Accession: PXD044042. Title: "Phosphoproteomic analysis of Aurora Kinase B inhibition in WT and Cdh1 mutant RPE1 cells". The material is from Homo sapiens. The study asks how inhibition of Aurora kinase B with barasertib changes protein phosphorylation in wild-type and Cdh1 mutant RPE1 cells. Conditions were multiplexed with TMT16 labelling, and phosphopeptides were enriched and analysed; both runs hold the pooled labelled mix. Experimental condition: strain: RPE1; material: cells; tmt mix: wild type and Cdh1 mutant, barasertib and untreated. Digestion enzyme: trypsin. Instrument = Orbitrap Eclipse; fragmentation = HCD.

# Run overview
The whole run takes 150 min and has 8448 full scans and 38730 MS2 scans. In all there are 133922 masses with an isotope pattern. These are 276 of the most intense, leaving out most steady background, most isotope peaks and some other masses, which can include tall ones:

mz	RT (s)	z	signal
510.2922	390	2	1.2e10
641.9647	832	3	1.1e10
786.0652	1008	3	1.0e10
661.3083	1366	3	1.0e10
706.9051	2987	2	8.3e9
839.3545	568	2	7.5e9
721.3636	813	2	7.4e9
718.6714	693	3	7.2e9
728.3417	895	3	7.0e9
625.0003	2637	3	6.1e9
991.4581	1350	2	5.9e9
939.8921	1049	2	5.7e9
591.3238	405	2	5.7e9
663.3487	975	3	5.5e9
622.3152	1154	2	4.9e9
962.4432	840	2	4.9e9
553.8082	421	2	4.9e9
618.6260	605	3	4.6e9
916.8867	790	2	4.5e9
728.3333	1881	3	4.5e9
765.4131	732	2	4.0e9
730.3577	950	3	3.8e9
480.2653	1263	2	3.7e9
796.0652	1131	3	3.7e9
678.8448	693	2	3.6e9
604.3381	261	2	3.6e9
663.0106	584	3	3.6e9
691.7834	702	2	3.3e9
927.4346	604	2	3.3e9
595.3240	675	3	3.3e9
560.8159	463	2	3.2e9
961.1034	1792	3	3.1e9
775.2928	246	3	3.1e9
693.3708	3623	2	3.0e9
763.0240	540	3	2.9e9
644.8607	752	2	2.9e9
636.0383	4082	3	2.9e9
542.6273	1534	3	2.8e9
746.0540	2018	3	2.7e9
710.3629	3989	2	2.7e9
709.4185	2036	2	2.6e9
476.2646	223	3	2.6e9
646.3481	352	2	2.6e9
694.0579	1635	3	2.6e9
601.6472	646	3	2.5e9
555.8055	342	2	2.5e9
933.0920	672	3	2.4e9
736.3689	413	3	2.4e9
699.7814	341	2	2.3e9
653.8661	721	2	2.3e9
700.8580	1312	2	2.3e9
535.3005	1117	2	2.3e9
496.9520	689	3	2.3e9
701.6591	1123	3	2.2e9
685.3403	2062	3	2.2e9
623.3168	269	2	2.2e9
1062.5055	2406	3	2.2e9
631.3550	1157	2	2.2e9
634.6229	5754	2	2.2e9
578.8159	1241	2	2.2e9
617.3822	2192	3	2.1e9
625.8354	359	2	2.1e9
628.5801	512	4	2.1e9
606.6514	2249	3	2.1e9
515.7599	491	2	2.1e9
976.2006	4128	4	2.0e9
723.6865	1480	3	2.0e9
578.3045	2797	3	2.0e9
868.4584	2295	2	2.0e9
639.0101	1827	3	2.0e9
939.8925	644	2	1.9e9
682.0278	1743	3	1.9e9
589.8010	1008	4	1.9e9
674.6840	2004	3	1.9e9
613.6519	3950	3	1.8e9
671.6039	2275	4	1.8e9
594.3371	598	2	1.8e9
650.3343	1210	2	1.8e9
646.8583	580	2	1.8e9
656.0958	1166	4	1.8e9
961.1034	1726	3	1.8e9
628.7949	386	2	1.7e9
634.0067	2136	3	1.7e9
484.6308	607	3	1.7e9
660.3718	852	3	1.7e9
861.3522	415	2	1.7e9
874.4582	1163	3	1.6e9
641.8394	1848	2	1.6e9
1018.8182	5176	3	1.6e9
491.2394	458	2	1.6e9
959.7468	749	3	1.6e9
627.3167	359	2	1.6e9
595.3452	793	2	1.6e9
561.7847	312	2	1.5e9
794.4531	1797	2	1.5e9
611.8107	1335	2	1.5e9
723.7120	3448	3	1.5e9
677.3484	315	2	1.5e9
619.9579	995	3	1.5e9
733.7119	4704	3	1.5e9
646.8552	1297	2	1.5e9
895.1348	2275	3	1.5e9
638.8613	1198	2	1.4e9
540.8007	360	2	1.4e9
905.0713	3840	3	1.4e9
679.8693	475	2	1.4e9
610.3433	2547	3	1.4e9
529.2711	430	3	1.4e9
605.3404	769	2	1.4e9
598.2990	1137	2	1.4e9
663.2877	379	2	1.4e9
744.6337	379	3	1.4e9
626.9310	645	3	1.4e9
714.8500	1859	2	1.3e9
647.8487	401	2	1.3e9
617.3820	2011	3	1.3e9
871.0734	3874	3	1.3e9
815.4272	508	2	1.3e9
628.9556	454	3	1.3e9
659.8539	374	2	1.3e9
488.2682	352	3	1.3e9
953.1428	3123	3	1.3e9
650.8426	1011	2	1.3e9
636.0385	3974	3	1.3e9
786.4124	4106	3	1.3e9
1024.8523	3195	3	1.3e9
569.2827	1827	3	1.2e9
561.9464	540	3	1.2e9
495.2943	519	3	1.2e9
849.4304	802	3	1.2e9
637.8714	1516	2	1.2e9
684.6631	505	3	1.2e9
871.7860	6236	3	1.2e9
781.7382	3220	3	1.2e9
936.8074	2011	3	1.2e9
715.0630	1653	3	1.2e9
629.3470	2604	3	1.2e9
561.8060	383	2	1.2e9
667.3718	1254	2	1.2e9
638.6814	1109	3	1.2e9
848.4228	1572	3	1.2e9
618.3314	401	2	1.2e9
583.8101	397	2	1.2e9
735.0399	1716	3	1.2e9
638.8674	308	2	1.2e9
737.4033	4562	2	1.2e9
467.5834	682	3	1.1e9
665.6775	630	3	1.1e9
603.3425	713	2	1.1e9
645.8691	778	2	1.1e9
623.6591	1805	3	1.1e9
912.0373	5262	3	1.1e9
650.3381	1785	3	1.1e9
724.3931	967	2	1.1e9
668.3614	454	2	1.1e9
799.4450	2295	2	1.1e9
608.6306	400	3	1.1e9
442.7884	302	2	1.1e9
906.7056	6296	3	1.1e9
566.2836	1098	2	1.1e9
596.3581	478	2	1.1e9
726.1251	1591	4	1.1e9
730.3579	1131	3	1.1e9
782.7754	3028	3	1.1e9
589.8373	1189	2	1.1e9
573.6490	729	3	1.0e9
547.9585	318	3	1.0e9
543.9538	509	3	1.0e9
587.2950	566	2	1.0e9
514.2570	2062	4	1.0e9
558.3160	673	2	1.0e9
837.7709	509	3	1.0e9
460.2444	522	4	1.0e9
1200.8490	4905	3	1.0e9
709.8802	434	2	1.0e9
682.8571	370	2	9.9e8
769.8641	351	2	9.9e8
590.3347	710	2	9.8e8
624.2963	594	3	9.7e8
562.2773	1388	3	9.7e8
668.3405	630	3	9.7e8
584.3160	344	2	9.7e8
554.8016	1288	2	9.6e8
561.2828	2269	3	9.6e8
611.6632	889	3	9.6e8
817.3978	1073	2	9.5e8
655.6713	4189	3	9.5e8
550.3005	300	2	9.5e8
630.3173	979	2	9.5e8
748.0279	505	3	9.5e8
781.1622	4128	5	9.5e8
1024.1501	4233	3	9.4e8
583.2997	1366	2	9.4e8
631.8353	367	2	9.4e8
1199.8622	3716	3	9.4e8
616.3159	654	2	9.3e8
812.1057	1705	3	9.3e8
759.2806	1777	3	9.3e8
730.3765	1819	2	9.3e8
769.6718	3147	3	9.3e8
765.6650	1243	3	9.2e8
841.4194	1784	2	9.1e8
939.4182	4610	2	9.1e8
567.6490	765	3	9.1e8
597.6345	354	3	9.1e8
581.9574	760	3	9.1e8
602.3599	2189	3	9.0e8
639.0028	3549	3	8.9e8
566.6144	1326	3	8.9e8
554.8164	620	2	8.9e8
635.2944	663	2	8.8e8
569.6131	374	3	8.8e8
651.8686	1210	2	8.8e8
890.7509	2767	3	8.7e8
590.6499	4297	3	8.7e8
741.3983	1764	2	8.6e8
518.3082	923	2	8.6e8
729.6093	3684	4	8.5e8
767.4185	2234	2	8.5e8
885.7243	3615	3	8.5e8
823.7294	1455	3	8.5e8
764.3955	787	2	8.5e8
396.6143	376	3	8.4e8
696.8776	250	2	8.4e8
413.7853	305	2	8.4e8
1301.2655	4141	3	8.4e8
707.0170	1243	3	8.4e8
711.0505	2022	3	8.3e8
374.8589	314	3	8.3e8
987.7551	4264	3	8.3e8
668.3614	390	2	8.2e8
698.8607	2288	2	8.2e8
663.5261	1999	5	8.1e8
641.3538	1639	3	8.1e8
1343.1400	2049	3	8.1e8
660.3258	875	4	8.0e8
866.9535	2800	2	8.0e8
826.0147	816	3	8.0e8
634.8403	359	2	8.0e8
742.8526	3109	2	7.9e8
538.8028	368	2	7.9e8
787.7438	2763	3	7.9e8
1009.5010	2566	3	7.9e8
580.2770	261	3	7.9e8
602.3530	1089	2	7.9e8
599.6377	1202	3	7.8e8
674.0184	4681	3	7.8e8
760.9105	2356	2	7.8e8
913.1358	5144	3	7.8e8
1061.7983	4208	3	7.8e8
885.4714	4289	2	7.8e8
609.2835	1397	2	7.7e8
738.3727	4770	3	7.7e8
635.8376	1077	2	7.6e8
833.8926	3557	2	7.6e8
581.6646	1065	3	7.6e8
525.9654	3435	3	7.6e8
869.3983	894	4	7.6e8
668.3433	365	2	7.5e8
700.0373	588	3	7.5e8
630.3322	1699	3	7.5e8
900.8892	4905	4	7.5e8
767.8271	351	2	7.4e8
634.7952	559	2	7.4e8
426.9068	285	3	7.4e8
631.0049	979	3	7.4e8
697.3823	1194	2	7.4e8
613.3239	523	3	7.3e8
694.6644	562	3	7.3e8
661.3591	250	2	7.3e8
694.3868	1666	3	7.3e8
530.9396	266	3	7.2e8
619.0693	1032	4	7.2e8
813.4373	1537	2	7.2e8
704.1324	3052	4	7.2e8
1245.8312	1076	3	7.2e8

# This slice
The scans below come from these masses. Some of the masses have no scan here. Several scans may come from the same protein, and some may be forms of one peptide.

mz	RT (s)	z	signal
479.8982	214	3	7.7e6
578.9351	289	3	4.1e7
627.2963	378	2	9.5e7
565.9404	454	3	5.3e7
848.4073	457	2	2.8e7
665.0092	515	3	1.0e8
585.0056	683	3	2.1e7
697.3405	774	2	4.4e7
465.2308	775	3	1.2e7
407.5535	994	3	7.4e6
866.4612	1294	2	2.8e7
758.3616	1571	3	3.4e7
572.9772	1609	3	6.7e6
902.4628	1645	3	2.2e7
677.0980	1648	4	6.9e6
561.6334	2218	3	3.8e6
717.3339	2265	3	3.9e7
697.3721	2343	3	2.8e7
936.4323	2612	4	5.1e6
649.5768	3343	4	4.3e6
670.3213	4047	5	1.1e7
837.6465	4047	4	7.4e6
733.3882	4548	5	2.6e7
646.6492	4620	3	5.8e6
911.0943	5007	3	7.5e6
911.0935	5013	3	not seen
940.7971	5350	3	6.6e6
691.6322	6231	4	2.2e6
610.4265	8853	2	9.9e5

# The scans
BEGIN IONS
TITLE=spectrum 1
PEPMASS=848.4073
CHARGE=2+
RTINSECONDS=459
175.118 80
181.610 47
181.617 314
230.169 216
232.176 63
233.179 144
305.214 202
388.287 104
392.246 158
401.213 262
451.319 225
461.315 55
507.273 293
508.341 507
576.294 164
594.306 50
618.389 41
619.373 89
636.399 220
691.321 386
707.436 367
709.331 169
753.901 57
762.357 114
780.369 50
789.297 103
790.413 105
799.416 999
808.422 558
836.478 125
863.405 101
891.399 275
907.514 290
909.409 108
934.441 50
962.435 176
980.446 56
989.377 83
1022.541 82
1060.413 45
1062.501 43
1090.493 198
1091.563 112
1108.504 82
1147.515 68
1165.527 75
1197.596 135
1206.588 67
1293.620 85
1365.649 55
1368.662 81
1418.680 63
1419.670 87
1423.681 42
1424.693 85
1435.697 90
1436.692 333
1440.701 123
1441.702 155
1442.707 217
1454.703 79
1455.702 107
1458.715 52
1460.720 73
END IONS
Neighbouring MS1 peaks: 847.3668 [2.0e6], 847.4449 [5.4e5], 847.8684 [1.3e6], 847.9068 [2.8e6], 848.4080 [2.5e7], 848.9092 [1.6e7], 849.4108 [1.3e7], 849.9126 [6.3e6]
Proposed sequence: (+304.21)-SDS(+79.97)DAEAQGK(+304.21)
Reliability: 99%
Interpreted peaks:
ion	m/z
whole tag	305.214
b1	392.246
y1	451.319
b2	507.273
y2	508.341
b3-H3PO4	576.294
y3-H2O	618.389
y3-NH3	619.373
y3	636.399
b4-H3PO4	691.321
y4	707.436
b5-H3PO4	762.357
b4	789.297
parent-H3PO4^2	799.416
y5	836.478
b6-H3PO4	891.399
y6	907.514
b7-H3PO4	962.435
b6	989.377
y7	1022.541
b7	1060.413
b8-H3PO4	1090.493
y8-H3PO4	1091.563
b9-H3PO4	1147.515
y9-H3PO4	1206.588

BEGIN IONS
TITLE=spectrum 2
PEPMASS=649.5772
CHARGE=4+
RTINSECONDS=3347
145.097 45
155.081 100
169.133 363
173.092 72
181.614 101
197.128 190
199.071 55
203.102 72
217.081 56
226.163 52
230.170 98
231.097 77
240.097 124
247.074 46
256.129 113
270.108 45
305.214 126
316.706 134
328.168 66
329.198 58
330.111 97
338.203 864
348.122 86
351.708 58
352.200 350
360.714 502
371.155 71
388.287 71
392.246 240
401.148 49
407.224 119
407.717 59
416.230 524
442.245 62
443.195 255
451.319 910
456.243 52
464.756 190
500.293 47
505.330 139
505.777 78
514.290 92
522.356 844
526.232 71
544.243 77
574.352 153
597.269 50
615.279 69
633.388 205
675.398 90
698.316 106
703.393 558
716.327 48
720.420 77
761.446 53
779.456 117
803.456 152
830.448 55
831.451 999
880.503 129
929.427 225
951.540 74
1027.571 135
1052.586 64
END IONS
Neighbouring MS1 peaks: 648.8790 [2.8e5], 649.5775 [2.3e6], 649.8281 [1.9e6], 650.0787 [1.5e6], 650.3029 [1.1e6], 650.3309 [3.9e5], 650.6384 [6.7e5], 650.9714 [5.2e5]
Proposed sequence: (+304.21)-SLS(+79.97)EQPVMDTATATEQAK(+304.21)
Reliability: 99%
Interpreted peaks:
ion	m/z
internal TA-CO	145.097
internal TA-H2O	155.081
internal PV-CO	169.133
internal TA	173.092
internal PV	197.128
internal DT-H2O	199.071
internal TE-CO	203.102
internal DT	217.081
y1^2	226.163
internal TE	231.097
internal MD	247.074
whole tag	305.214
internal PVM	328.168
internal MDT-H2O	330.111
internal MDT	348.122
b1	392.246
internal PVMD	443.195
y1	451.319
b2	505.330
y2	522.356
internal PVMDT	544.243
b3-H3PO4	574.352
internal PVMDTA	615.279
y3-NH3	633.388
b4-H3PO4	703.393
y4-H2O	761.446
y4	779.456
b5-H3PO4	831.451
y5	880.503
b5	929.427
y6	951.540
b7-H3PO4	1027.571
y7	1052.586

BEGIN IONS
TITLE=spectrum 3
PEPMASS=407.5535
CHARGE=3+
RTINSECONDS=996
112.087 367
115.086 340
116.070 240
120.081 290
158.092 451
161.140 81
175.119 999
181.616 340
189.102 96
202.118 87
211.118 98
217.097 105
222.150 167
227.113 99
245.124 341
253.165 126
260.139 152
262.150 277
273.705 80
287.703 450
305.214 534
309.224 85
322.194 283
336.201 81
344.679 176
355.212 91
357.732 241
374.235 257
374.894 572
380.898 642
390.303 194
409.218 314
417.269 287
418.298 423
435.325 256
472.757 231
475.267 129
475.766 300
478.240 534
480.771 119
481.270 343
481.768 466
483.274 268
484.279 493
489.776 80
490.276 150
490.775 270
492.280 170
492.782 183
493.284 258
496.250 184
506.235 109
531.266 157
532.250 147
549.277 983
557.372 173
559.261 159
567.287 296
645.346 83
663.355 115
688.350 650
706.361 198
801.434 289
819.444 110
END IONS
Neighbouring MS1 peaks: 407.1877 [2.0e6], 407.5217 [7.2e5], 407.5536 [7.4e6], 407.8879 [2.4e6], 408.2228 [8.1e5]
Proposed sequence: (+304.21)-LRAS(+79.97)FSR
Reliability: 99%
Interpreted peaks:
ion	m/z
immonium R-NH3	112.087
immonium F	120.081
y1-NH3	158.092
y1	175.119
y2-NH3	245.124
y2	262.150
b2^2	287.703
whole tag	305.214
b4-H3PO4^2	357.732
parent-H3PO4^3	374.894
a1	390.303
y3	409.218
b1	418.298
y4-H3PO4	478.240
y5-H3PO4	549.277
b2-NH3	557.372

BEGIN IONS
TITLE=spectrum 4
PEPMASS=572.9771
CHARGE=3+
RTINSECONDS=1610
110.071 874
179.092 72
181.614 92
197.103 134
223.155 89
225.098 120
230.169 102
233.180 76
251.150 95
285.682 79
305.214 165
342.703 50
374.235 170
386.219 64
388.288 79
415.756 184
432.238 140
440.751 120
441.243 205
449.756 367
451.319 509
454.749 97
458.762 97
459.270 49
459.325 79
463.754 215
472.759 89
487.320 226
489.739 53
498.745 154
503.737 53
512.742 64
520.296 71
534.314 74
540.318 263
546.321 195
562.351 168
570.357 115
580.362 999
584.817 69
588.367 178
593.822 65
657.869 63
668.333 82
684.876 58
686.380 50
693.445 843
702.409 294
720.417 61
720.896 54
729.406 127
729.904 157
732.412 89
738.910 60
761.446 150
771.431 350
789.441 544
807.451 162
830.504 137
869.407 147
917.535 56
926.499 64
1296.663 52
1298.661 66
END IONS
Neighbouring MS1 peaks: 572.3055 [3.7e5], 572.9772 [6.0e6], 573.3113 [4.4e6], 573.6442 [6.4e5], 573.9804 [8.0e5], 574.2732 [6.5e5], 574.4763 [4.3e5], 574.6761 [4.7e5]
Proposed sequence: (+304.21)-S(+79.97)LTNSHLEK(+304.21)
Reliability: 99%
Interpreted peaks:
ion	m/z
immonium H	110.071
internal SH-CO	197.103
internal HL-CO	223.155
internal SH	225.098
internal HL	251.150
whole tag	305.214
y4^2	415.756
y1	451.319
y5^2	459.270
b6-H3PO4^2	463.754
b2-H3PO4	487.320
b6-H2O^2	503.737
b6^2	512.742
b7-H3PO4^2	520.296
parent-H3PO4^3	540.318
y2-H2O	562.351
y2	580.362
b8-H3PO4^2	584.817
b3-H3PO4	588.367
b3-H2O	668.333
y3	693.445
b4-H3PO4	702.409
b5-H3PO4	789.441
y4	830.504
b5-H2O	869.407
y5	917.535
b6-H3PO4	926.499

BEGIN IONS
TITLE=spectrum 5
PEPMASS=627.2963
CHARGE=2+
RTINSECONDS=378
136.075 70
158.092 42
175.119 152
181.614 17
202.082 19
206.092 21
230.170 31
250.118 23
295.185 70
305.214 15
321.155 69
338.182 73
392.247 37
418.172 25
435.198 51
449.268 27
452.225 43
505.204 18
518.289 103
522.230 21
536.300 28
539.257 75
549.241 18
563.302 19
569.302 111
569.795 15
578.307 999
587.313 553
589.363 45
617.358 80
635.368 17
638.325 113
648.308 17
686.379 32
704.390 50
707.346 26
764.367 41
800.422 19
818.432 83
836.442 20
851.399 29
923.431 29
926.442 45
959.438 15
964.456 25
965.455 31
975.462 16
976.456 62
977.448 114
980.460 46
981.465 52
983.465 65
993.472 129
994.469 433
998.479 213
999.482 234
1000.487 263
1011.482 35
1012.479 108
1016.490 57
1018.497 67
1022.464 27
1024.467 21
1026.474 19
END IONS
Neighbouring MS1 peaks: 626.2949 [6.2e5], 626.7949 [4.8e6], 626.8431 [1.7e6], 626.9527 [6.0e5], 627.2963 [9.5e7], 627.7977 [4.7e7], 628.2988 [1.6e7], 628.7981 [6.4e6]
Proposed sequence: (+304.21)-SGS(+79.97)VSNYR
Reliability: 98%
Interpreted peaks:
ion	m/z
immonium Y	136.075
y1-NH3	158.092
y1	175.119
whole tag	305.214
y2-NH3	321.155
y2	338.182
b1	392.247
y3-NH3	435.198
b2	449.268
y3	452.225
b3-H3PO4	518.289
y4-NH3	522.230
y4	539.257
parent-H3PO4^2	578.307
b4-H3PO4	617.358
y5	638.325
b5-H3PO4	704.390
y6-H3PO4	707.346
y7-H3PO4	764.367
b6-H3PO4	818.432

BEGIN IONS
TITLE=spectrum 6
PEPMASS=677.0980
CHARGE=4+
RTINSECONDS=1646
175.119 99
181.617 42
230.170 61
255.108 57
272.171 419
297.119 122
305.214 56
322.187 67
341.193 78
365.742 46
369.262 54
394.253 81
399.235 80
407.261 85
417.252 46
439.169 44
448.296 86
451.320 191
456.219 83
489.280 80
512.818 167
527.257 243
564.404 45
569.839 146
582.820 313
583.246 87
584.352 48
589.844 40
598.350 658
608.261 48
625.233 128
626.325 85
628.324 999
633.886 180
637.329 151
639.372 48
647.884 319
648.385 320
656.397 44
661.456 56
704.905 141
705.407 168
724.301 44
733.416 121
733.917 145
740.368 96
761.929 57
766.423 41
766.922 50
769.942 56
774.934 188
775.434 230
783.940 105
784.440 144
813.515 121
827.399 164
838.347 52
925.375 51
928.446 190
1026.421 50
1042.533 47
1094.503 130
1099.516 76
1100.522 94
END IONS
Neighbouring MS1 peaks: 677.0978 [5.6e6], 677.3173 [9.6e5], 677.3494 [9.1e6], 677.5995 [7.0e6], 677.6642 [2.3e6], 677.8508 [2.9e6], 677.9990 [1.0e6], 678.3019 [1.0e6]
Proposed sequence: (+304.21)-K(+304.21)GTENGVNGTLTSNVADS(+79.97)PR
Reliability: 99%
Interpreted peaks:
ion	m/z
y1	175.119
y2	272.171
whole tag	305.214
y3-H3PO4	341.193
b1^2	369.262
y3	439.169
b3^2	448.296
y4-H3PO4	456.219
b4^2	512.818
y5-H3PO4	527.257
b5^2	569.839
b6^2	598.350
y5	625.233
y6-H3PO4	626.325
b7-NH3^2	639.372
b7^2	647.884
b7^2 M+1	648.385
b8^2	704.905
b8^2 M+1	705.407
y6	724.301
b9^2	733.416
b9^2 M+1	733.917
y7-H3PO4	740.368
b10-H2O^2	774.934
b10-NH3^2	775.434
b10^2	783.940
b10^2 M+1	784.440
y8-H3PO4	827.399
y7	838.347
y8	925.375
y9-H3PO4	928.446
y9	1026.421

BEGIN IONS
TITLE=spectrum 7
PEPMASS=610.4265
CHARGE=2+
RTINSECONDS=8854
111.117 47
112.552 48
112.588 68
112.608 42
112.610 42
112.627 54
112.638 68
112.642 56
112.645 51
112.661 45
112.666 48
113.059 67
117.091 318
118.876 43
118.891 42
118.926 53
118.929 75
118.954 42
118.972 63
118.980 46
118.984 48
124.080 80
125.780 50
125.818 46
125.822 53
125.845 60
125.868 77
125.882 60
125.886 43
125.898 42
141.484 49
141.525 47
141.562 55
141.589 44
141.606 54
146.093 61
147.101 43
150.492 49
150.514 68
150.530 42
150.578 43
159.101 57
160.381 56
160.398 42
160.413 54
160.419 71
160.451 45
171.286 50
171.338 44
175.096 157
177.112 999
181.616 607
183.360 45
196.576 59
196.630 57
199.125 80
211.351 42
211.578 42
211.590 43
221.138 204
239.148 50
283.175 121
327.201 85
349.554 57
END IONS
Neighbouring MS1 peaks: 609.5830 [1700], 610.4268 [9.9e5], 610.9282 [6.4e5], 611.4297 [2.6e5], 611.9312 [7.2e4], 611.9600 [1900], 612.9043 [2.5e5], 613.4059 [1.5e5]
Proposed sequence: no peptide assigned

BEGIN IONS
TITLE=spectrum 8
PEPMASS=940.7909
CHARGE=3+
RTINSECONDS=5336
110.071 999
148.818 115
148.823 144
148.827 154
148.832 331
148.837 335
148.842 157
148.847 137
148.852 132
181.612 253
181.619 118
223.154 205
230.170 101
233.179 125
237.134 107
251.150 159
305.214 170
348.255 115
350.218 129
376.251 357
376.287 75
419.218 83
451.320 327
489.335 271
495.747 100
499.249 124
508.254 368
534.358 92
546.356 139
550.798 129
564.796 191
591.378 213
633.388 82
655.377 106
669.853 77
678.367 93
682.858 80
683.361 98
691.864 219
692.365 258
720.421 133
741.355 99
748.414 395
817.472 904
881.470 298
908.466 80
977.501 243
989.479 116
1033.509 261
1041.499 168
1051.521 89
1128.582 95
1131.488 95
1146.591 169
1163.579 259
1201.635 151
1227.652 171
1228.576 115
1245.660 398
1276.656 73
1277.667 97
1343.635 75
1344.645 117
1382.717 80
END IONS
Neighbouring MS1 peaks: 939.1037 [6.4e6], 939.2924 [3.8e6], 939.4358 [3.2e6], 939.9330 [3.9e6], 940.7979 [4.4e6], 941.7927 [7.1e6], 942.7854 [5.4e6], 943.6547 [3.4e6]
Proposed sequence: (+304.21)-AIGSDTS(+79.97)DIVHIWC(+57.02)PEGM(+15.99)K(+304.21)
Reliability: 65%
Close rivals: (+304.21)-AIGSDT(+79.97)SDIVHIWC(+57.02)PEGM(+15.99)K(+304.21) (30%)
Interpreted peaks, taking the likeliest candidate:
ion	m/z
immonium H	110.071
whole tag	305.214
a1	348.255
internal IVH	350.218
b1	376.251
y1	451.320
b2	489.335
y2-CH4SO	534.358
b3	546.356
y3-CH4SO	591.378
b4	633.388
y3	655.377
b11-H3PO4^2	691.864
b11-H3PO4^2 M+1	692.365
a5	720.421
b5	748.414
y5-CH4SO	817.472
y5	881.470
y6-CH4SO	977.501
b8-H3PO4	1033.509
y6	1041.499
b8	1131.488
b9-H3PO4	1146.591
y7-CH4SO	1163.579
b10-H3PO4	1245.660
b10	1343.635
b10 M+1	1344.645
b11-H3PO4	1382.717

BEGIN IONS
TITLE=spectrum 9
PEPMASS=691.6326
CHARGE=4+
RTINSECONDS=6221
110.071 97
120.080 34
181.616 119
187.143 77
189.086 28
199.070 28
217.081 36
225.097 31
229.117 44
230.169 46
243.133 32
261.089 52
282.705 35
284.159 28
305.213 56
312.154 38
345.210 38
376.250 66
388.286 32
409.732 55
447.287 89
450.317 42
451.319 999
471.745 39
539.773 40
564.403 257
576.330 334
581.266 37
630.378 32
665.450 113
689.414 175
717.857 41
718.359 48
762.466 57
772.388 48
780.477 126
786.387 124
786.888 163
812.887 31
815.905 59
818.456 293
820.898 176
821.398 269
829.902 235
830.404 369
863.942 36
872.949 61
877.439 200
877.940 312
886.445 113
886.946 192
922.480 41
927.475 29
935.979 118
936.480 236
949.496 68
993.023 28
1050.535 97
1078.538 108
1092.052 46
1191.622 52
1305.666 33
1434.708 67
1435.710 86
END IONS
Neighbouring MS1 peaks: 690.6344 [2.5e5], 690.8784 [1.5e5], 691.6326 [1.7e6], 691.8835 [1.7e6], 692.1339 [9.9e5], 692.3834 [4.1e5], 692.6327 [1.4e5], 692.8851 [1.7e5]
Proposed sequence: (+304.21)-AAELEMELNEHSLVIDTLK(+304.21)
Reliability: 99%
Interpreted peaks:
ion	m/z
immonium H	110.071
internal DT-CO	189.086
internal DT-H2O	199.070
internal DT	217.081
internal HS	225.097
internal ID	229.117
internal EL	243.133
internal EM	261.089
y2^2	282.705
whole tag	305.213
b1	376.250
b2	447.287
y1	451.319
y2	564.403
b3	576.330
y3	665.450
b4	689.414
y4-H2O	762.466
y4	780.477
b11^2	786.387
b11^2 M+1	786.888
b5	818.456
b12-H2O^2	820.898
b12-H2O^2 M+1	821.398
b12^2	829.902
b12^2 M+1	830.404
b13-H2O^2	877.439
b13-H2O^2 M+1	877.940
b13^2	886.445
b13^2 M+1	886.946
b14^2	935.979
b14^2 M+1	936.480
b6	949.496
b7	1078.538
b17-NH3^2	1092.052
b8	1191.622
b9	1305.666
b10	1434.708
b10 M+1	1435.710

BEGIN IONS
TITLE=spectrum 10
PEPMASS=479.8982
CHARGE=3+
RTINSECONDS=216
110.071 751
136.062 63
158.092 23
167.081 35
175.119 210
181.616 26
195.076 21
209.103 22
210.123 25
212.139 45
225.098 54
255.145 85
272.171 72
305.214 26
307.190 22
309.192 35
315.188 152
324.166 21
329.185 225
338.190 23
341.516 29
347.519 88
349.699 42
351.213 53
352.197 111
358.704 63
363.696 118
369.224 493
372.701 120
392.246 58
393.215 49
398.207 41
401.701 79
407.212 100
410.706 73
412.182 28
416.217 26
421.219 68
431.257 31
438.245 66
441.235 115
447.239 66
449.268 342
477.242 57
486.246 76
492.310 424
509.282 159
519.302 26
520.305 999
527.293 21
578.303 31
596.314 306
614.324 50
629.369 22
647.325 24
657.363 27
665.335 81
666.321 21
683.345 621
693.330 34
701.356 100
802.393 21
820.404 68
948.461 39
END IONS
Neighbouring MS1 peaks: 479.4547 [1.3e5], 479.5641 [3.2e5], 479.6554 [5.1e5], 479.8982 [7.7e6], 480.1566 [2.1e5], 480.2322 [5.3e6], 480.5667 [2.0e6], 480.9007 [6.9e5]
Proposed sequence: (+304.21)-SGAHS(+79.97)SASPPR
Reliability: 35%
Close rivals: (+304.21)-SGAHSSAS(+79.97)PPR (30%); (+304.21)-SGAHSS(+79.97)ASPPR (30%)
Interpreted peaks, taking the likeliest candidate:
ion	m/z
immonium H	110.071
y1-NH3	158.092
y1	175.119
internal AH	209.103
y2-NH3	255.145
y2	272.171
whole tag	305.214
b4^2	329.185
y3-H2O	351.213
y3-NH3	352.197
b5-H3PO4^2	363.696
y3	369.224
b1	392.246
b6-H3PO4^2	407.212
y8-H3PO4^2	410.706
b2-H2O	431.257
y4-H2O	438.245
parent-H3PO4^3	447.239
b2	449.268
b8-H3PO4^2	486.246
a3	492.310
y5-H2O	509.282
b3	520.305
y5	527.293
y6-H2O	596.314
y6	614.324
a4	629.369
b4	657.363
y7-H3PO4	683.345
y8-H3PO4	820.404
y10-H3PO4	948.461

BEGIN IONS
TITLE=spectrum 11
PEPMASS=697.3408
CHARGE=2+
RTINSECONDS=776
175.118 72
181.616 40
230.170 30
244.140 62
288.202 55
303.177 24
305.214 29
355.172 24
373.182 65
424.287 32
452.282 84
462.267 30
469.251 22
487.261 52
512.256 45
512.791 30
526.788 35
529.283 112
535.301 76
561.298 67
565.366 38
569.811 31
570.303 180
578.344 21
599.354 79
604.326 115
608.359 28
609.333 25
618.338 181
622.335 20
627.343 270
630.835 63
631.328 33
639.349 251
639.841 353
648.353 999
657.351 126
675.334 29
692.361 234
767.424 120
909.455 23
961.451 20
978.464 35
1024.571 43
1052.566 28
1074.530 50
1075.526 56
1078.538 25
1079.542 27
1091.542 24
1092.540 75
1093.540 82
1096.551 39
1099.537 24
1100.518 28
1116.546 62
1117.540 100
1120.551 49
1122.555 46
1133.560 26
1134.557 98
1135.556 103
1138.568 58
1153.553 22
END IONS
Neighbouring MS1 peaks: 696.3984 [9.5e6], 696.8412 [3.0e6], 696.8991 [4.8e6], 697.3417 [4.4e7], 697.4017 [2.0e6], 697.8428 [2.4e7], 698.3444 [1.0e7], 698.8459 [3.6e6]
Proposed sequence: (+304.21)-FISDRES(+79.97)R
Reliability: 99%
Interpreted peaks:
ion	m/z
y1	175.118
y2-H3PO4	244.140
whole tag	305.214
y3-H3PO4	373.182
a1	424.287
b1	452.282
b5^2	462.267
b6^2	526.788
y4-H3PO4	529.283
b7-H3PO4^2	561.298
b2	565.366
parent-H3PO4^2	648.353
b4	767.424
a6	1024.571
b6	1052.566

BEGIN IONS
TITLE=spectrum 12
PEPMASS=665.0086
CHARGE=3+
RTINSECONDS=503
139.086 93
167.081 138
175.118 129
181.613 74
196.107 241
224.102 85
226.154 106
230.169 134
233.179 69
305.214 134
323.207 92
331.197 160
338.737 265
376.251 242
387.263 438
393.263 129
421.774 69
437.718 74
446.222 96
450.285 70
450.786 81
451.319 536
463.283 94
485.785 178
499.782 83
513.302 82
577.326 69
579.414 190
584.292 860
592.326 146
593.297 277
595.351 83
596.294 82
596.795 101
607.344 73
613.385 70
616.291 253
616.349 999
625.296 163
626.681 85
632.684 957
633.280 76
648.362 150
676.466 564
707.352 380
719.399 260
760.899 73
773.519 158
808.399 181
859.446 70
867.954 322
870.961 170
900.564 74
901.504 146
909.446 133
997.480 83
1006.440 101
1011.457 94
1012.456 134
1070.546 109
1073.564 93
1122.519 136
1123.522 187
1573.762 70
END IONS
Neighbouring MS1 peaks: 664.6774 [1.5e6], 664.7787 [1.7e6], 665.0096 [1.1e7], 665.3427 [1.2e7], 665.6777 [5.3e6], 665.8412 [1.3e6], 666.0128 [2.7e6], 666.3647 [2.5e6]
Proposed sequence: no peptide assigned

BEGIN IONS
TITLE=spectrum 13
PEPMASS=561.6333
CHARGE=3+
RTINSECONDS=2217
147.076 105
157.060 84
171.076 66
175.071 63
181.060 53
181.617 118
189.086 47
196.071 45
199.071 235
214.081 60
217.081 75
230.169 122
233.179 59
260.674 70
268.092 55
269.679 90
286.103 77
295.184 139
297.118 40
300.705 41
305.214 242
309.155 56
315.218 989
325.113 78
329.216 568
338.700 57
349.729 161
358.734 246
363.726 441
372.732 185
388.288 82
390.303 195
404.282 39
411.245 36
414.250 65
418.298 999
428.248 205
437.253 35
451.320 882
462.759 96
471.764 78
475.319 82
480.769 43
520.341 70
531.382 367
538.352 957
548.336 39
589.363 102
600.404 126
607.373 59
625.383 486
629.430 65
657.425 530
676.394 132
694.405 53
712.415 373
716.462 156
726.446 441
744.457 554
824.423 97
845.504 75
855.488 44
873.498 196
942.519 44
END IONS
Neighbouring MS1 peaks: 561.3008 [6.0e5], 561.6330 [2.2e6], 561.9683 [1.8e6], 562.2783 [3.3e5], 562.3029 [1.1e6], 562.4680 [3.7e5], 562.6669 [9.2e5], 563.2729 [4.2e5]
Proposed sequence: (+304.21)-LLS(+79.97)GSESSSK(+304.21)
Reliability: 99%
Interpreted peaks:
ion	m/z
internal SS-CO	147.076
internal SS-H2O	157.060
internal SS	175.071
internal SE-CO	189.086
internal SE-H2O	199.071
internal SE	217.081
y2-H2O^2	260.674
y2^2	269.679
whole tag	305.214
a1	390.303
b1	418.298
y1	451.320
y2-H2O	520.341
b2	531.382
y2	538.352
b3-H3PO4	600.404
y3-H2O	607.373
y3	625.383
b4-H3PO4	657.425
y4-H2O	694.405
y4	712.415
b5-H3PO4	744.457
b5-H2O	824.423
b6-H3PO4	873.498

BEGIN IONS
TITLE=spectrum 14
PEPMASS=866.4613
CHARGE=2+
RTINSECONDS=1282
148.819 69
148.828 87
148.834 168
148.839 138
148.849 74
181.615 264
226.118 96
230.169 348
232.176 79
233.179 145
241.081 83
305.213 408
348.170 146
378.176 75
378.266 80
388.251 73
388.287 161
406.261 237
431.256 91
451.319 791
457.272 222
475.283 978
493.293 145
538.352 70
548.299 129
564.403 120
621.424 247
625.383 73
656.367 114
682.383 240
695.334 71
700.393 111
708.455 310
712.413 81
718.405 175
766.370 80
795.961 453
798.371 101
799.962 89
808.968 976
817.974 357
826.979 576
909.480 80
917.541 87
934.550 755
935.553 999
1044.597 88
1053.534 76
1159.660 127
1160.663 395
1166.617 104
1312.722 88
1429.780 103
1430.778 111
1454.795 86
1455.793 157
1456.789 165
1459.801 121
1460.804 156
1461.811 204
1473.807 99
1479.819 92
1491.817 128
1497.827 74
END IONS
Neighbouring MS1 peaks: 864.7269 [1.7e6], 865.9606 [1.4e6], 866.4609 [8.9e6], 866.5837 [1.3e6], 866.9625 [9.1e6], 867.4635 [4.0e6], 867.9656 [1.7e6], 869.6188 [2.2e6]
Proposed sequence: (+304.21)-TS(+79.97)PQPESGIK(+304.21)
Reliability: 99%
Interpreted peaks:
ion	m/z
whole tag	305.213
a1	378.266
b1	406.261
y1	451.319
b2-H3PO4	475.283
y2	564.403
y3	621.424
b4-H3PO4	700.393
y4	708.455
b4	798.371
y6	934.550
y7-H2O	1044.597
y8	1159.660

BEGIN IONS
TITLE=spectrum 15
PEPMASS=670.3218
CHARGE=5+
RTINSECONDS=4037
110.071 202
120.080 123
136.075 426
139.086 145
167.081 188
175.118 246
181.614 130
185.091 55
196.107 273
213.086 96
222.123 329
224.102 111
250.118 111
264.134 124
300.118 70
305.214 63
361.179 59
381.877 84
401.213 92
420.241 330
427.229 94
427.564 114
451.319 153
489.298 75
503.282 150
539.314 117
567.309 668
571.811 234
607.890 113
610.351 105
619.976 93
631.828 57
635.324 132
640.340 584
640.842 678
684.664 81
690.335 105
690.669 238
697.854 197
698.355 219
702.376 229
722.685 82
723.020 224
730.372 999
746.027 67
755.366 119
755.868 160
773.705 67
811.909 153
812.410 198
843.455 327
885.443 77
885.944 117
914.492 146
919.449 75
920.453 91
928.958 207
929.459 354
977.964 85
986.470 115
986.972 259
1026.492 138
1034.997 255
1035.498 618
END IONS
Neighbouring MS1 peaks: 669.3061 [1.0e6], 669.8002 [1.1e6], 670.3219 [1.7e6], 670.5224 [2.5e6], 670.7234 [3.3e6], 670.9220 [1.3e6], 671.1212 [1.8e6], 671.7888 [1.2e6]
Proposed sequence: (+304.21)-DFYLATS(+79.97)PPDSFLDDHHLTRPHPER
Reliability: 90%
Close rivals: (+304.21)-DFYLAT(+79.97)SPPDSFLDDHHLTRPHPER (10%)
Interpreted peaks, taking the likeliest candidate:
ion	m/z
immonium H	110.071
immonium F	120.080
immonium Y	136.075
y1	175.118
internal PD-CO	185.091
internal PD	213.086
internal PDS	300.118
whole tag	305.214
y3	401.213
b1	420.241
y10^3	427.229
y10^3 M+1	427.564
y8^2	503.282
a2	539.314
b2	567.309
y9^2	571.811
y10-NH3^2	631.828
y5	635.324
y10^2	640.340
y10^2 M+1	640.842
y17^3	690.335
y17^3 M+1	690.669
y11^2	697.854
y11^2 M+1	698.355
a3	702.376
y18^3	722.685
b3	730.372
y12^2	755.366
y12^2 M+1	755.868
y13^2	811.909
y13^2 M+1	812.410
b4	843.455
y14^2	885.443
y14^2 M+1	885.944
b5	914.492
y15-NH3^2	920.453
y15^2	928.958
y15^2 M+1	929.459
y16-NH3^2	977.964
y16^2	986.470
y16^2 M+1	986.972
y17-NH3^2	1026.492
y17^2	1034.997
y17^2 M+1	1035.498

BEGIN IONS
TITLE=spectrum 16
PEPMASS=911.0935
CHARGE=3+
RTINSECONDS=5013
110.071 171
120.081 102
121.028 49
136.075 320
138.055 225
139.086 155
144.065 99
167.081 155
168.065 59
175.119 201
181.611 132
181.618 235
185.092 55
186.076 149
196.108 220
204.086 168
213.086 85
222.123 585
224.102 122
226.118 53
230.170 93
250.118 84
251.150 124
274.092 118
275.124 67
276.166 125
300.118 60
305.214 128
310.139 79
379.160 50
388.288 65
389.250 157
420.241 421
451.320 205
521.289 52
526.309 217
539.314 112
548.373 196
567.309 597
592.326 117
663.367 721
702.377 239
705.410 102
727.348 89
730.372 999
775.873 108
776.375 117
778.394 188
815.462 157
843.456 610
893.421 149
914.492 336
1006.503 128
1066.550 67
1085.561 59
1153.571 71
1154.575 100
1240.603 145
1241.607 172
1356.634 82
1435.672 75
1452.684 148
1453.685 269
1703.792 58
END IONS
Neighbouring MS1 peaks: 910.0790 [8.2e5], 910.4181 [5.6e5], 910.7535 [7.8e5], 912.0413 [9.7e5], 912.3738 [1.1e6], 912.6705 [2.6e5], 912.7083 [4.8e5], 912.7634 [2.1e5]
Compared with scan 15, the neutral mass is about 616.31 Da lighter. Shared peaks include that scan's b1, b2, b3, b4, b5 and y1.
Proposed sequence: (+304.21)-DFYLATS(+79.97)PPDSFLDDHHLTR
Reliability: 75%
Close rivals: (+304.21)-DFYLAT(+79.97)SPPDSFLDDHHLTR (20%)
Interpreted peaks, taking the likeliest candidate:
ion	m/z
immonium H	110.071
immonium F	120.081
immonium Y	136.075
y1	175.119
internal PD-CO	185.092
internal PD	213.086
internal HL	251.150
internal HH	275.124
y2	276.166
internal PDS	300.118
whole tag	305.214
internal PPD	310.139
y3	389.250
b1	420.241
y4	526.309
a2	539.314
b2	567.309
y5	663.367
a3	702.377
b3	730.372
y6	778.394
a4	815.462
b4	843.456
y7	893.421
b5	914.492
y8	1006.503
y9	1153.571
y9 M+1	1154.575
y10	1240.603
y10 M+1	1241.607
y12	1452.684

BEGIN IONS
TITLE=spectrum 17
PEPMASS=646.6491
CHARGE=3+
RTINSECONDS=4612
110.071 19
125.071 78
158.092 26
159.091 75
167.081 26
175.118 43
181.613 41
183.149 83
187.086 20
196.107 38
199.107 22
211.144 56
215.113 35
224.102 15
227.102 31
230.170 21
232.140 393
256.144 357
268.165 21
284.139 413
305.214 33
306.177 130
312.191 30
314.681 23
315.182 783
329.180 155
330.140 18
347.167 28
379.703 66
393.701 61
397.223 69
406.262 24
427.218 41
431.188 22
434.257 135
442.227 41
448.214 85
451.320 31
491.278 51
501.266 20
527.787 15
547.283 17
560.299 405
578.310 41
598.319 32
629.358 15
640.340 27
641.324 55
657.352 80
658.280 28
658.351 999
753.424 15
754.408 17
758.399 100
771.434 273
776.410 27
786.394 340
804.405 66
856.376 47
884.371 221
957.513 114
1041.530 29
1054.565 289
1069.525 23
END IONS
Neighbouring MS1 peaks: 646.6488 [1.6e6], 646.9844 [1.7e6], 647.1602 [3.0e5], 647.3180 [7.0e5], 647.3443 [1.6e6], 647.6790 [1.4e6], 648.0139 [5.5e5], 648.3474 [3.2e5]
Proposed sequence: (+304.21)-EGS(+79.97)PEPWLPLTDGR
Reliability: 99%
Interpreted peaks:
ion	m/z
y1-NH3	158.092
immonium W	159.091
y1	175.118
internal LP-CO	183.149
internal PE-CO	199.107
internal LP	211.144
y2-NH3	215.113
internal PE	227.102
y2	232.140
internal PW-CO	256.144
internal PW	284.139
whole tag	305.214
internal PLT	312.191
y3-NH3	330.140
y3	347.167
internal PWL	397.223
a1	406.262
internal PLTD	427.218
y4-NH3	431.188
b1	434.257
y4	448.214
b2	491.278
y9^2	527.787
b3-H3PO4	560.299
y6-H2O	640.340
y6-NH3	641.324
b4-H3PO4	657.352
b3	658.280
y6	658.351
y7-H2O	753.424
y7-NH3	754.408
y7	771.434
b5-H3PO4	786.394
a5	856.376
b5	884.371
y8	957.513
y9	1054.565
b7-H3PO4	1069.525

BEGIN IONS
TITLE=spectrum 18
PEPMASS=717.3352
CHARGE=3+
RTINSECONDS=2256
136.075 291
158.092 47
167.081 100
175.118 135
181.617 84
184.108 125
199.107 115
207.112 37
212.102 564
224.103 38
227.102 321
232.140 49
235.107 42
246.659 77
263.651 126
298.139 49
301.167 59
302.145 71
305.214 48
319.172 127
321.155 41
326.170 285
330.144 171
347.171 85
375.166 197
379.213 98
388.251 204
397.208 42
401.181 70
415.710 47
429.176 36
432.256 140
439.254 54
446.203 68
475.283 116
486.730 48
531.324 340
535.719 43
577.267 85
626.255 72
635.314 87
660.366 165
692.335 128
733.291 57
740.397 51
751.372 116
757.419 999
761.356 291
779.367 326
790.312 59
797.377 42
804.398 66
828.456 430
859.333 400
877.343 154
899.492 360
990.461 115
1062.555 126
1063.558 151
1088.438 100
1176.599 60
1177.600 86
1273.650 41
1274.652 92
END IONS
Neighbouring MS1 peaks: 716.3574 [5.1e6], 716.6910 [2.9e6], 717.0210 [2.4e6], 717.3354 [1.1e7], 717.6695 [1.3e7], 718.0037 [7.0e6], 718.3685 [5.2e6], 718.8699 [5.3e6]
Proposed sequence: (+304.21)-T(+79.97)SC(+57.02)GSPNYAAPEVISGR
Reliability: 80%
Close rivals: (+304.21)-TS(+79.97)C(+57.02)GSPNYAAPEVISGR (20%)
Interpreted peaks, taking the likeliest candidate:
ion	m/z
immonium Y	136.075
y1-NH3	158.092
y1	175.118
internal PN-CO	184.108
internal PE-CO	199.107
internal YA-CO	207.112
internal PN	212.102
internal PE	227.102
y2	232.140
internal YA	235.107
internal APE	298.139
y3-NH3	302.145
whole tag	305.214
y3	319.172
internal PEV	326.170
internal PNY	375.166
y7^2	379.213
internal APEV	397.208
y4	432.256
internal PEVI	439.254
internal PNYA	446.203
b2-H3PO4	475.283
y5	531.324
b3-H3PO4	635.314
y6	660.366
b4-H3PO4	692.335
b3	733.291
y7-NH3	740.397
y7	757.419
b5-H3PO4	779.367
b4	790.312
y8	828.456
b5-H2O	859.333
b5	877.343
y9	899.492
b7-H3PO4	990.461
y10	1062.555
y10 M+1	1063.558
b7	1088.438
y11	1176.599
y11 M+1	1177.600
y12	1273.650

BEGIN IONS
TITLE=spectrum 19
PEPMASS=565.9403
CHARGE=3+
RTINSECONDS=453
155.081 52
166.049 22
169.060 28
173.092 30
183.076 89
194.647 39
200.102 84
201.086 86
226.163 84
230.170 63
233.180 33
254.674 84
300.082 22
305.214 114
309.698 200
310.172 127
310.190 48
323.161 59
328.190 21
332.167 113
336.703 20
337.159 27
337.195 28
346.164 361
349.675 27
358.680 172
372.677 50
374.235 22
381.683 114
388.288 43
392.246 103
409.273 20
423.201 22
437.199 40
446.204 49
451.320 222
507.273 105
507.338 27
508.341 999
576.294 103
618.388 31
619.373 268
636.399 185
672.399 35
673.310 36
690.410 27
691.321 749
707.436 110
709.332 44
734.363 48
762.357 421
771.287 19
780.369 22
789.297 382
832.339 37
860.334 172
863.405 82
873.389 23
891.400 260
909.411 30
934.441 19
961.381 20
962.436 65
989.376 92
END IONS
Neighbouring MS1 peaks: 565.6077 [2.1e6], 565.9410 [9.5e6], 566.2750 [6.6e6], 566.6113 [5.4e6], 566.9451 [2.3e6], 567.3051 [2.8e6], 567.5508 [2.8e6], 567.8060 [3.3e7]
The same neutral mass as scan 1, in a different charge state and at about the same time. The peaks in common include scan 1's b1, b2, b4, b6, y1, y2, y3 and y4.
Proposed sequence: (+304.21)-SDS(+79.97)DAEAQGK(+304.21)
Reliability: 99%
Interpreted peaks:
ion	m/z
internal AE-CO	173.092
internal AE-H2O	183.076
internal AQ	200.102
internal AE	201.086
y1^2	226.163
y2^2	254.674
whole tag	305.214
y3-NH3^2	310.190
b1	392.246
y1	451.320
b2	507.273
y2	508.341
b3-H3PO4	576.294
y3-H2O	618.388
y3-NH3	619.373
y3	636.399
y4-NH3	690.410
b4-H3PO4	691.321
y4	707.436
b5-H3PO4	762.357
b4-H2O	771.287
b4	789.297
a5	832.339
b5	860.334
b6-H3PO4	891.400
a6	961.381
b7-H3PO4	962.436
b6	989.376

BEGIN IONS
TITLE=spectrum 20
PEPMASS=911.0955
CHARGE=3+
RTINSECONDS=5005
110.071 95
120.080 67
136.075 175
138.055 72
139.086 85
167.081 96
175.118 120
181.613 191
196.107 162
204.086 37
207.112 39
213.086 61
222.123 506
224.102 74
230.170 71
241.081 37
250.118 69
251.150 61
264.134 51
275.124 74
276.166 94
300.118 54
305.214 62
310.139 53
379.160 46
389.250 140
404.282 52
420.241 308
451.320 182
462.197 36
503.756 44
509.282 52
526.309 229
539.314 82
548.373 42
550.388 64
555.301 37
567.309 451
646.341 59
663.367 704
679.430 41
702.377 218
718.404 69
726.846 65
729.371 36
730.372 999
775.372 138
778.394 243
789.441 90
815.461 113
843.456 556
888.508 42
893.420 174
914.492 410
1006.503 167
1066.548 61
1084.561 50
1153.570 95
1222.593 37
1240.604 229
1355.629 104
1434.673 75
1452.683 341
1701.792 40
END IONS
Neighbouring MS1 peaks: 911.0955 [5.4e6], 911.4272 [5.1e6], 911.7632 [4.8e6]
Compared with scan 15, this peptide measures about 616.31 Da lighter. Recurring here: that scan's b1, b2, b3, b4, b5 and y1. Moved by the same mass, divided by the ion's charge: scan 15's y13^2 to 503.756 (y8^2 here), y17^2 to 726.846 (y12^2 here).
Proposed sequence: (+304.21)-DFYLATS(+79.97)PPDSFLDDHHLTR
Reliability: 95%
Close rivals: (+304.21)-DFYLAT(+79.97)SPPDSFLDDHHLTR (5%)
Interpreted peaks, taking the likeliest candidate:
ion	m/z
immonium H	110.071
immonium F	120.080
immonium Y	136.075
y1	175.118
internal PD	213.086
internal HL	251.150
internal HH	275.124
y2	276.166
internal PDS	300.118
whole tag	305.214
internal PPD	310.139
y3	389.250
b1	420.241
y8^2	503.756
y4-NH3	509.282
y4	526.309
a2	539.314
b2	567.309
y5-NH3	646.341
y5	663.367
a3	702.377
y12^2	726.846
b3	730.372
y13^2	775.372
y6	778.394
a4	815.461
b4	843.456
y7	893.420
b5	914.492
y8	1006.503
b7-H3PO4	1084.561
y9	1153.570
y10-H2O	1222.593
y10	1240.604
y11	1355.629
y12-H2O	1434.673
y12	1452.683

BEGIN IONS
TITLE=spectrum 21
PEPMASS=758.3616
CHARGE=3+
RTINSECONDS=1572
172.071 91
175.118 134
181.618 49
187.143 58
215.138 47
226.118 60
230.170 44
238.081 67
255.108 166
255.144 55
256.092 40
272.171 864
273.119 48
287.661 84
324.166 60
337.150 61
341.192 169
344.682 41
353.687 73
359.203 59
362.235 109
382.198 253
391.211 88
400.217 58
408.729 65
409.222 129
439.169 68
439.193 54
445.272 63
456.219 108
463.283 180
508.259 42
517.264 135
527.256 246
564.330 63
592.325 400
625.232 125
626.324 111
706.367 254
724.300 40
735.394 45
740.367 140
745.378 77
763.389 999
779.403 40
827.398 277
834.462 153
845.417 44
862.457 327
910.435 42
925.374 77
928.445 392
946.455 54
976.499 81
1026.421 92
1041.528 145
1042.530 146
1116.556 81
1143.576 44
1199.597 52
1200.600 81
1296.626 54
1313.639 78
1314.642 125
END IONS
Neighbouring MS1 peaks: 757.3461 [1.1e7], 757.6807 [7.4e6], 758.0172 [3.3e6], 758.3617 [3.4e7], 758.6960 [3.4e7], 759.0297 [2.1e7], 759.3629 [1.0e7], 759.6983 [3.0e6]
Against scan 6, this peptide measures about 432.30 Da lighter. Shared peaks include scan 6's y1, y2, y3, y5, y6, y8 and y9.
Proposed sequence: (+304.21)-GTENGVNGTLTSNVADS(+79.97)PR
Reliability: 99%
Interpreted peaks:
ion	m/z
internal NG	172.071
y1	175.118
internal TL-CO	187.143
internal TL	215.138
internal NGT-H2O	255.108
y2-NH3	255.144
y2	272.171
internal NGT	273.119
y3-H3PO4	341.192
b1	362.235
y3	439.169
b2-H2O	445.272
y4-H3PO4	456.219
b2	463.283
y5-H3PO4	527.256
a3	564.330
b3	592.325
y5	625.232
y6-H3PO4	626.324
b4	706.367
y6	724.300
a5	735.394
y7-H3PO4	740.367
b5-H2O	745.378
b5	763.389
y8-H3PO4	827.398
a6	834.462
b6	862.457
y8	925.374
y9-H3PO4	928.445
b7	976.499
y9	1026.421
y10-H3PO4	1041.528
y10-H3PO4 M+1	1042.530
b9-H2O	1116.556
y12-H3PO4	1199.597
y13-H3PO4	1313.639
y13-H3PO4 M+1	1314.642

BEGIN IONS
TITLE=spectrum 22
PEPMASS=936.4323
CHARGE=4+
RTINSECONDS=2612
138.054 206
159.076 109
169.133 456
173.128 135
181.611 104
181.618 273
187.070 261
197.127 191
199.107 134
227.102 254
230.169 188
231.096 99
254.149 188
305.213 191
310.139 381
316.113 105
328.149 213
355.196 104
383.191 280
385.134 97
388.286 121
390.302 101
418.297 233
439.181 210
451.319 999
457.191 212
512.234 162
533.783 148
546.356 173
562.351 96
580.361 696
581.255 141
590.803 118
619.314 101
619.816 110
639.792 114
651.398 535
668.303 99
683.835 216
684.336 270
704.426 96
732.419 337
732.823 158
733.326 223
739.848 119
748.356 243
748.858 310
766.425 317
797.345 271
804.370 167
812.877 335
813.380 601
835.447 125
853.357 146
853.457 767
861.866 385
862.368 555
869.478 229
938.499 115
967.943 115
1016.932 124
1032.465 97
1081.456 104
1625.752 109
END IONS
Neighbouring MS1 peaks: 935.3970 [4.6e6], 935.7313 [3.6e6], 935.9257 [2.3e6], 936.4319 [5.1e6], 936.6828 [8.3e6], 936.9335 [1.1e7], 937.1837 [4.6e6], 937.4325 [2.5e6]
Proposed sequence: (+304.21)-LQGEHS(+79.97)QNGEEEPETEPVGEESISDAEK(+304.21)
Reliability: 99%
Interpreted peaks:
ion	m/z
internal GE-CO	159.076
internal PV-CO	169.133
internal GE	187.070
internal PV	197.127
internal EP-CO	199.107
internal EP	227.102
internal ET	231.096
internal PVG	254.149
whole tag	305.213
internal PET-H2O	310.139
internal GEE	316.113
internal PET	328.149
internal EPVG	383.191
a1	390.302
b1	418.297
y1	451.319
internal EPET	457.191
internal PVGEE	512.234
b7-H3PO4^2	533.783
b2	546.356
y2-H2O	562.351
y2	580.361
b8-H3PO4^2	590.803
b9-H3PO4^2	619.314
b9-H3PO4^2 M+1	619.816
b8^2	639.792
y3	651.398
b9^2	668.303
b10-H3PO4^2	683.835
b10-H3PO4^2 M+1	684.336
a4	704.426
b4	732.419
b10^2	732.823
b10^2 M+1	733.326
b11-H3PO4^2	748.356
b11-H3PO4^2 M+1	748.858
y4	766.425
b11^2	797.345
b12-H3PO4^2	812.877
b12-H3PO4^2 M+1	813.380
y5-H2O	835.447
b12-NH3^2	853.357
y5	853.457
b12^2	861.866
b12^2 M+1	862.368
b5	869.478
b6-H3PO4	938.499
b15-NH3^2	1016.932

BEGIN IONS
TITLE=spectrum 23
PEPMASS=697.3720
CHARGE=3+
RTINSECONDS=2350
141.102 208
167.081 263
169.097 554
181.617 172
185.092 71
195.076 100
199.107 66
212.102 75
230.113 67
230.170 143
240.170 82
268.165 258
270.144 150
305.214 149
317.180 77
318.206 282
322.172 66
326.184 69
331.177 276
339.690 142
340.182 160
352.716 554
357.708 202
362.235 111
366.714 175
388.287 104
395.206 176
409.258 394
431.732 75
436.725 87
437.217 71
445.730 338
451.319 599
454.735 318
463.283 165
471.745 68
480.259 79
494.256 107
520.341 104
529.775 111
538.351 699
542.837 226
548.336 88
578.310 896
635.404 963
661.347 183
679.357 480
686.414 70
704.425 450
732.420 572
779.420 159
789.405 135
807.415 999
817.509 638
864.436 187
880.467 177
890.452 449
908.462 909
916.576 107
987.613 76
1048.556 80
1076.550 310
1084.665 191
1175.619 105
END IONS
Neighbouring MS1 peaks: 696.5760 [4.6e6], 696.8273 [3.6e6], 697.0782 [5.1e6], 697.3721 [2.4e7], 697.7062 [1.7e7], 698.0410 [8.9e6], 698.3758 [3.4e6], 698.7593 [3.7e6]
Proposed sequence: (+304.21)-GTDTQTPAVLS(+79.97)PSK(+304.21)
Reliability: 99%
Interpreted peaks:
ion	m/z
internal PA-CO	141.102
internal PS-H2O	167.081
internal PA	169.097
internal PS	185.092
internal TP	199.107
internal TQ-H2O	212.102
internal TQ	230.113
internal PAV	268.165
internal TPA	270.144
whole tag	305.214
y3^2	318.206
y4-H3PO4^2	352.716
b1	362.235
y5-H3PO4^2	409.258
y1	451.319
b2	463.283
y2-H2O	520.341
y2	538.351
y8-H3PO4^2	542.837
b3	578.310
y3	635.404
b4-H2O	661.347
b4	679.357
y4-H3PO4	704.425
a5	779.420
b5-H2O	789.405
b5	807.415
y5-H3PO4	817.509
a6	880.467
b6-H2O	890.452
b6	908.462
y6-H3PO4	916.576
y7-H3PO4	987.613
a8	1048.556
b8	1076.550
y8-H3PO4	1084.665
b9	1175.619

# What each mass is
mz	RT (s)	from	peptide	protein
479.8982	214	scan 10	(+304.21)-SGAHS(+79.97)SASPPR (site uncertain)	NELFE
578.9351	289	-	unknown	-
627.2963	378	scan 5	(+304.21)-SGS(+79.97)VSNYR	PRKAA1
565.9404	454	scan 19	(+304.21)-SDS(+79.97)DAEAQGK(+304.21)	PRKAA1
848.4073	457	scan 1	(+304.21)-SDS(+79.97)DAEAQGK(+304.21)	PRKAA1
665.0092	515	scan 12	unknown	-
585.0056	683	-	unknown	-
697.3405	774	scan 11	(+304.21)-FISDRES(+79.97)R	SLC38A1
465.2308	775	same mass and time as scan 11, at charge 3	(+304.21)-FISDRES(+79.97)R	SLC38A1
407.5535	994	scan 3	(+304.21)-LRAS(+79.97)FSR	PLEKHN1
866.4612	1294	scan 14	(+304.21)-TS(+79.97)PQPESGIK(+304.21)	RILPL1
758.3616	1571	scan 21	(+304.21)-GTENGVNGTLTSNVADS(+79.97)PR	TRAM1
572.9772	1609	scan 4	(+304.21)-S(+79.97)LTNSHLEK(+304.21)	SLC38A1
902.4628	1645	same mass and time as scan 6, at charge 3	(+304.21)-K(+304.21)GTENGVNGTLTSNVADS(+79.97)PR	TRAM1
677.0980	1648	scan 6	(+304.21)-K(+304.21)GTENGVNGTLTSNVADS(+79.97)PR	TRAM1
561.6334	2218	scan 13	(+304.21)-LLS(+79.97)GSESSSK(+304.21)	FAM133B
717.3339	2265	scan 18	(+304.21)-T(+79.97)SC(+57.02)GSPNYAAPEVISGR (site uncertain)	PRKAA1 (or a close relative)
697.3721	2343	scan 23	(+304.21)-GTDTQTPAVLS(+79.97)PSK(+304.21)	NOP2
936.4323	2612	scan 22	(+304.21)-LQGEHS(+79.97)QNGEEEPETEPVGEESISDAEK(+304.21)	RILPL1
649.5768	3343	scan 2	(+304.21)-SLS(+79.97)EQPVMDTATATEQAK(+304.21)	NELFE
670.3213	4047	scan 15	(+304.21)-DFYLATS(+79.97)PPDSFLDDHHLTRPHPER (site uncertain)	PRKAA1
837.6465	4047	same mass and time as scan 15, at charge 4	(+304.21)-DFYLATS(+79.97)PPDSFLDDHHLTRPHPER (site uncertain)	PRKAA1
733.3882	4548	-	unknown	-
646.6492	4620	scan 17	(+304.21)-EGS(+79.97)PEPWLPLTDGR	PLEKHN1
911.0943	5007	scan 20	(+304.21)-DFYLATS(+79.97)PPDSFLDDHHLTR (site uncertain)	PRKAA1
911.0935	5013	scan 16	(+304.21)-DFYLATS(+79.97)PPDSFLDDHHLTR (site uncertain)	PRKAA1
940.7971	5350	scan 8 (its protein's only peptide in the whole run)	(+304.21)-AIGSDTS(+79.97)DIVHIWC(+57.02)PEGM(+15.99)K(+304.21) (site uncertain)	CENPU (rests on one peptide)
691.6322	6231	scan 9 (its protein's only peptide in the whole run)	(+304.21)-AAELEMELNEHSLVIDTLK(+304.21)	PFDN2 (rests on one peptide)
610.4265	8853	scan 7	unknown	-

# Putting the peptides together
- Scans 1, 5, 15, 16, 18, 19 and 20: 5 peptides of 5'-AMP-activated protein kinase catalytic subunit alpha-1 (PRKAA1, Q13131). These scans cover residues 183-199, 350-374, 494-501 and 506-515 of its 559 residues. 1 of the peptides could also come from a close relative.
- Scans 2 and 10: 2 peptides of Negative elongation factor E (NELFE, P18615). These scans cover residues 49-66 and 174-184 of its 380 residues.
- Scans 3 and 17: 2 peptides of Pleckstrin homology domain-containing family N member 1 (PLEKHN1, Q494U1). These scans cover residues 14-20 and 557-570 of its 611 residues.
- Scans 4 and 11: 2 peptides of Sodium-coupled neutral amino acid symporter 1 (SLC38A1, Q9H2H9). These scans cover residues 43-50 and 52-60 of its 487 residues.
- Scans 6 and 21: 2 peptides of Translocating chain-associated membrane protein 1 (TRAM1, Q15629). These scans cover residues 348-367 of its 374 residues.
- Scans 14 and 22: 2 peptides of RILP-like protein 1 (RILPL1, Q5EBL4). These scans cover residues 254-281 and 345-354 of its 403 residues.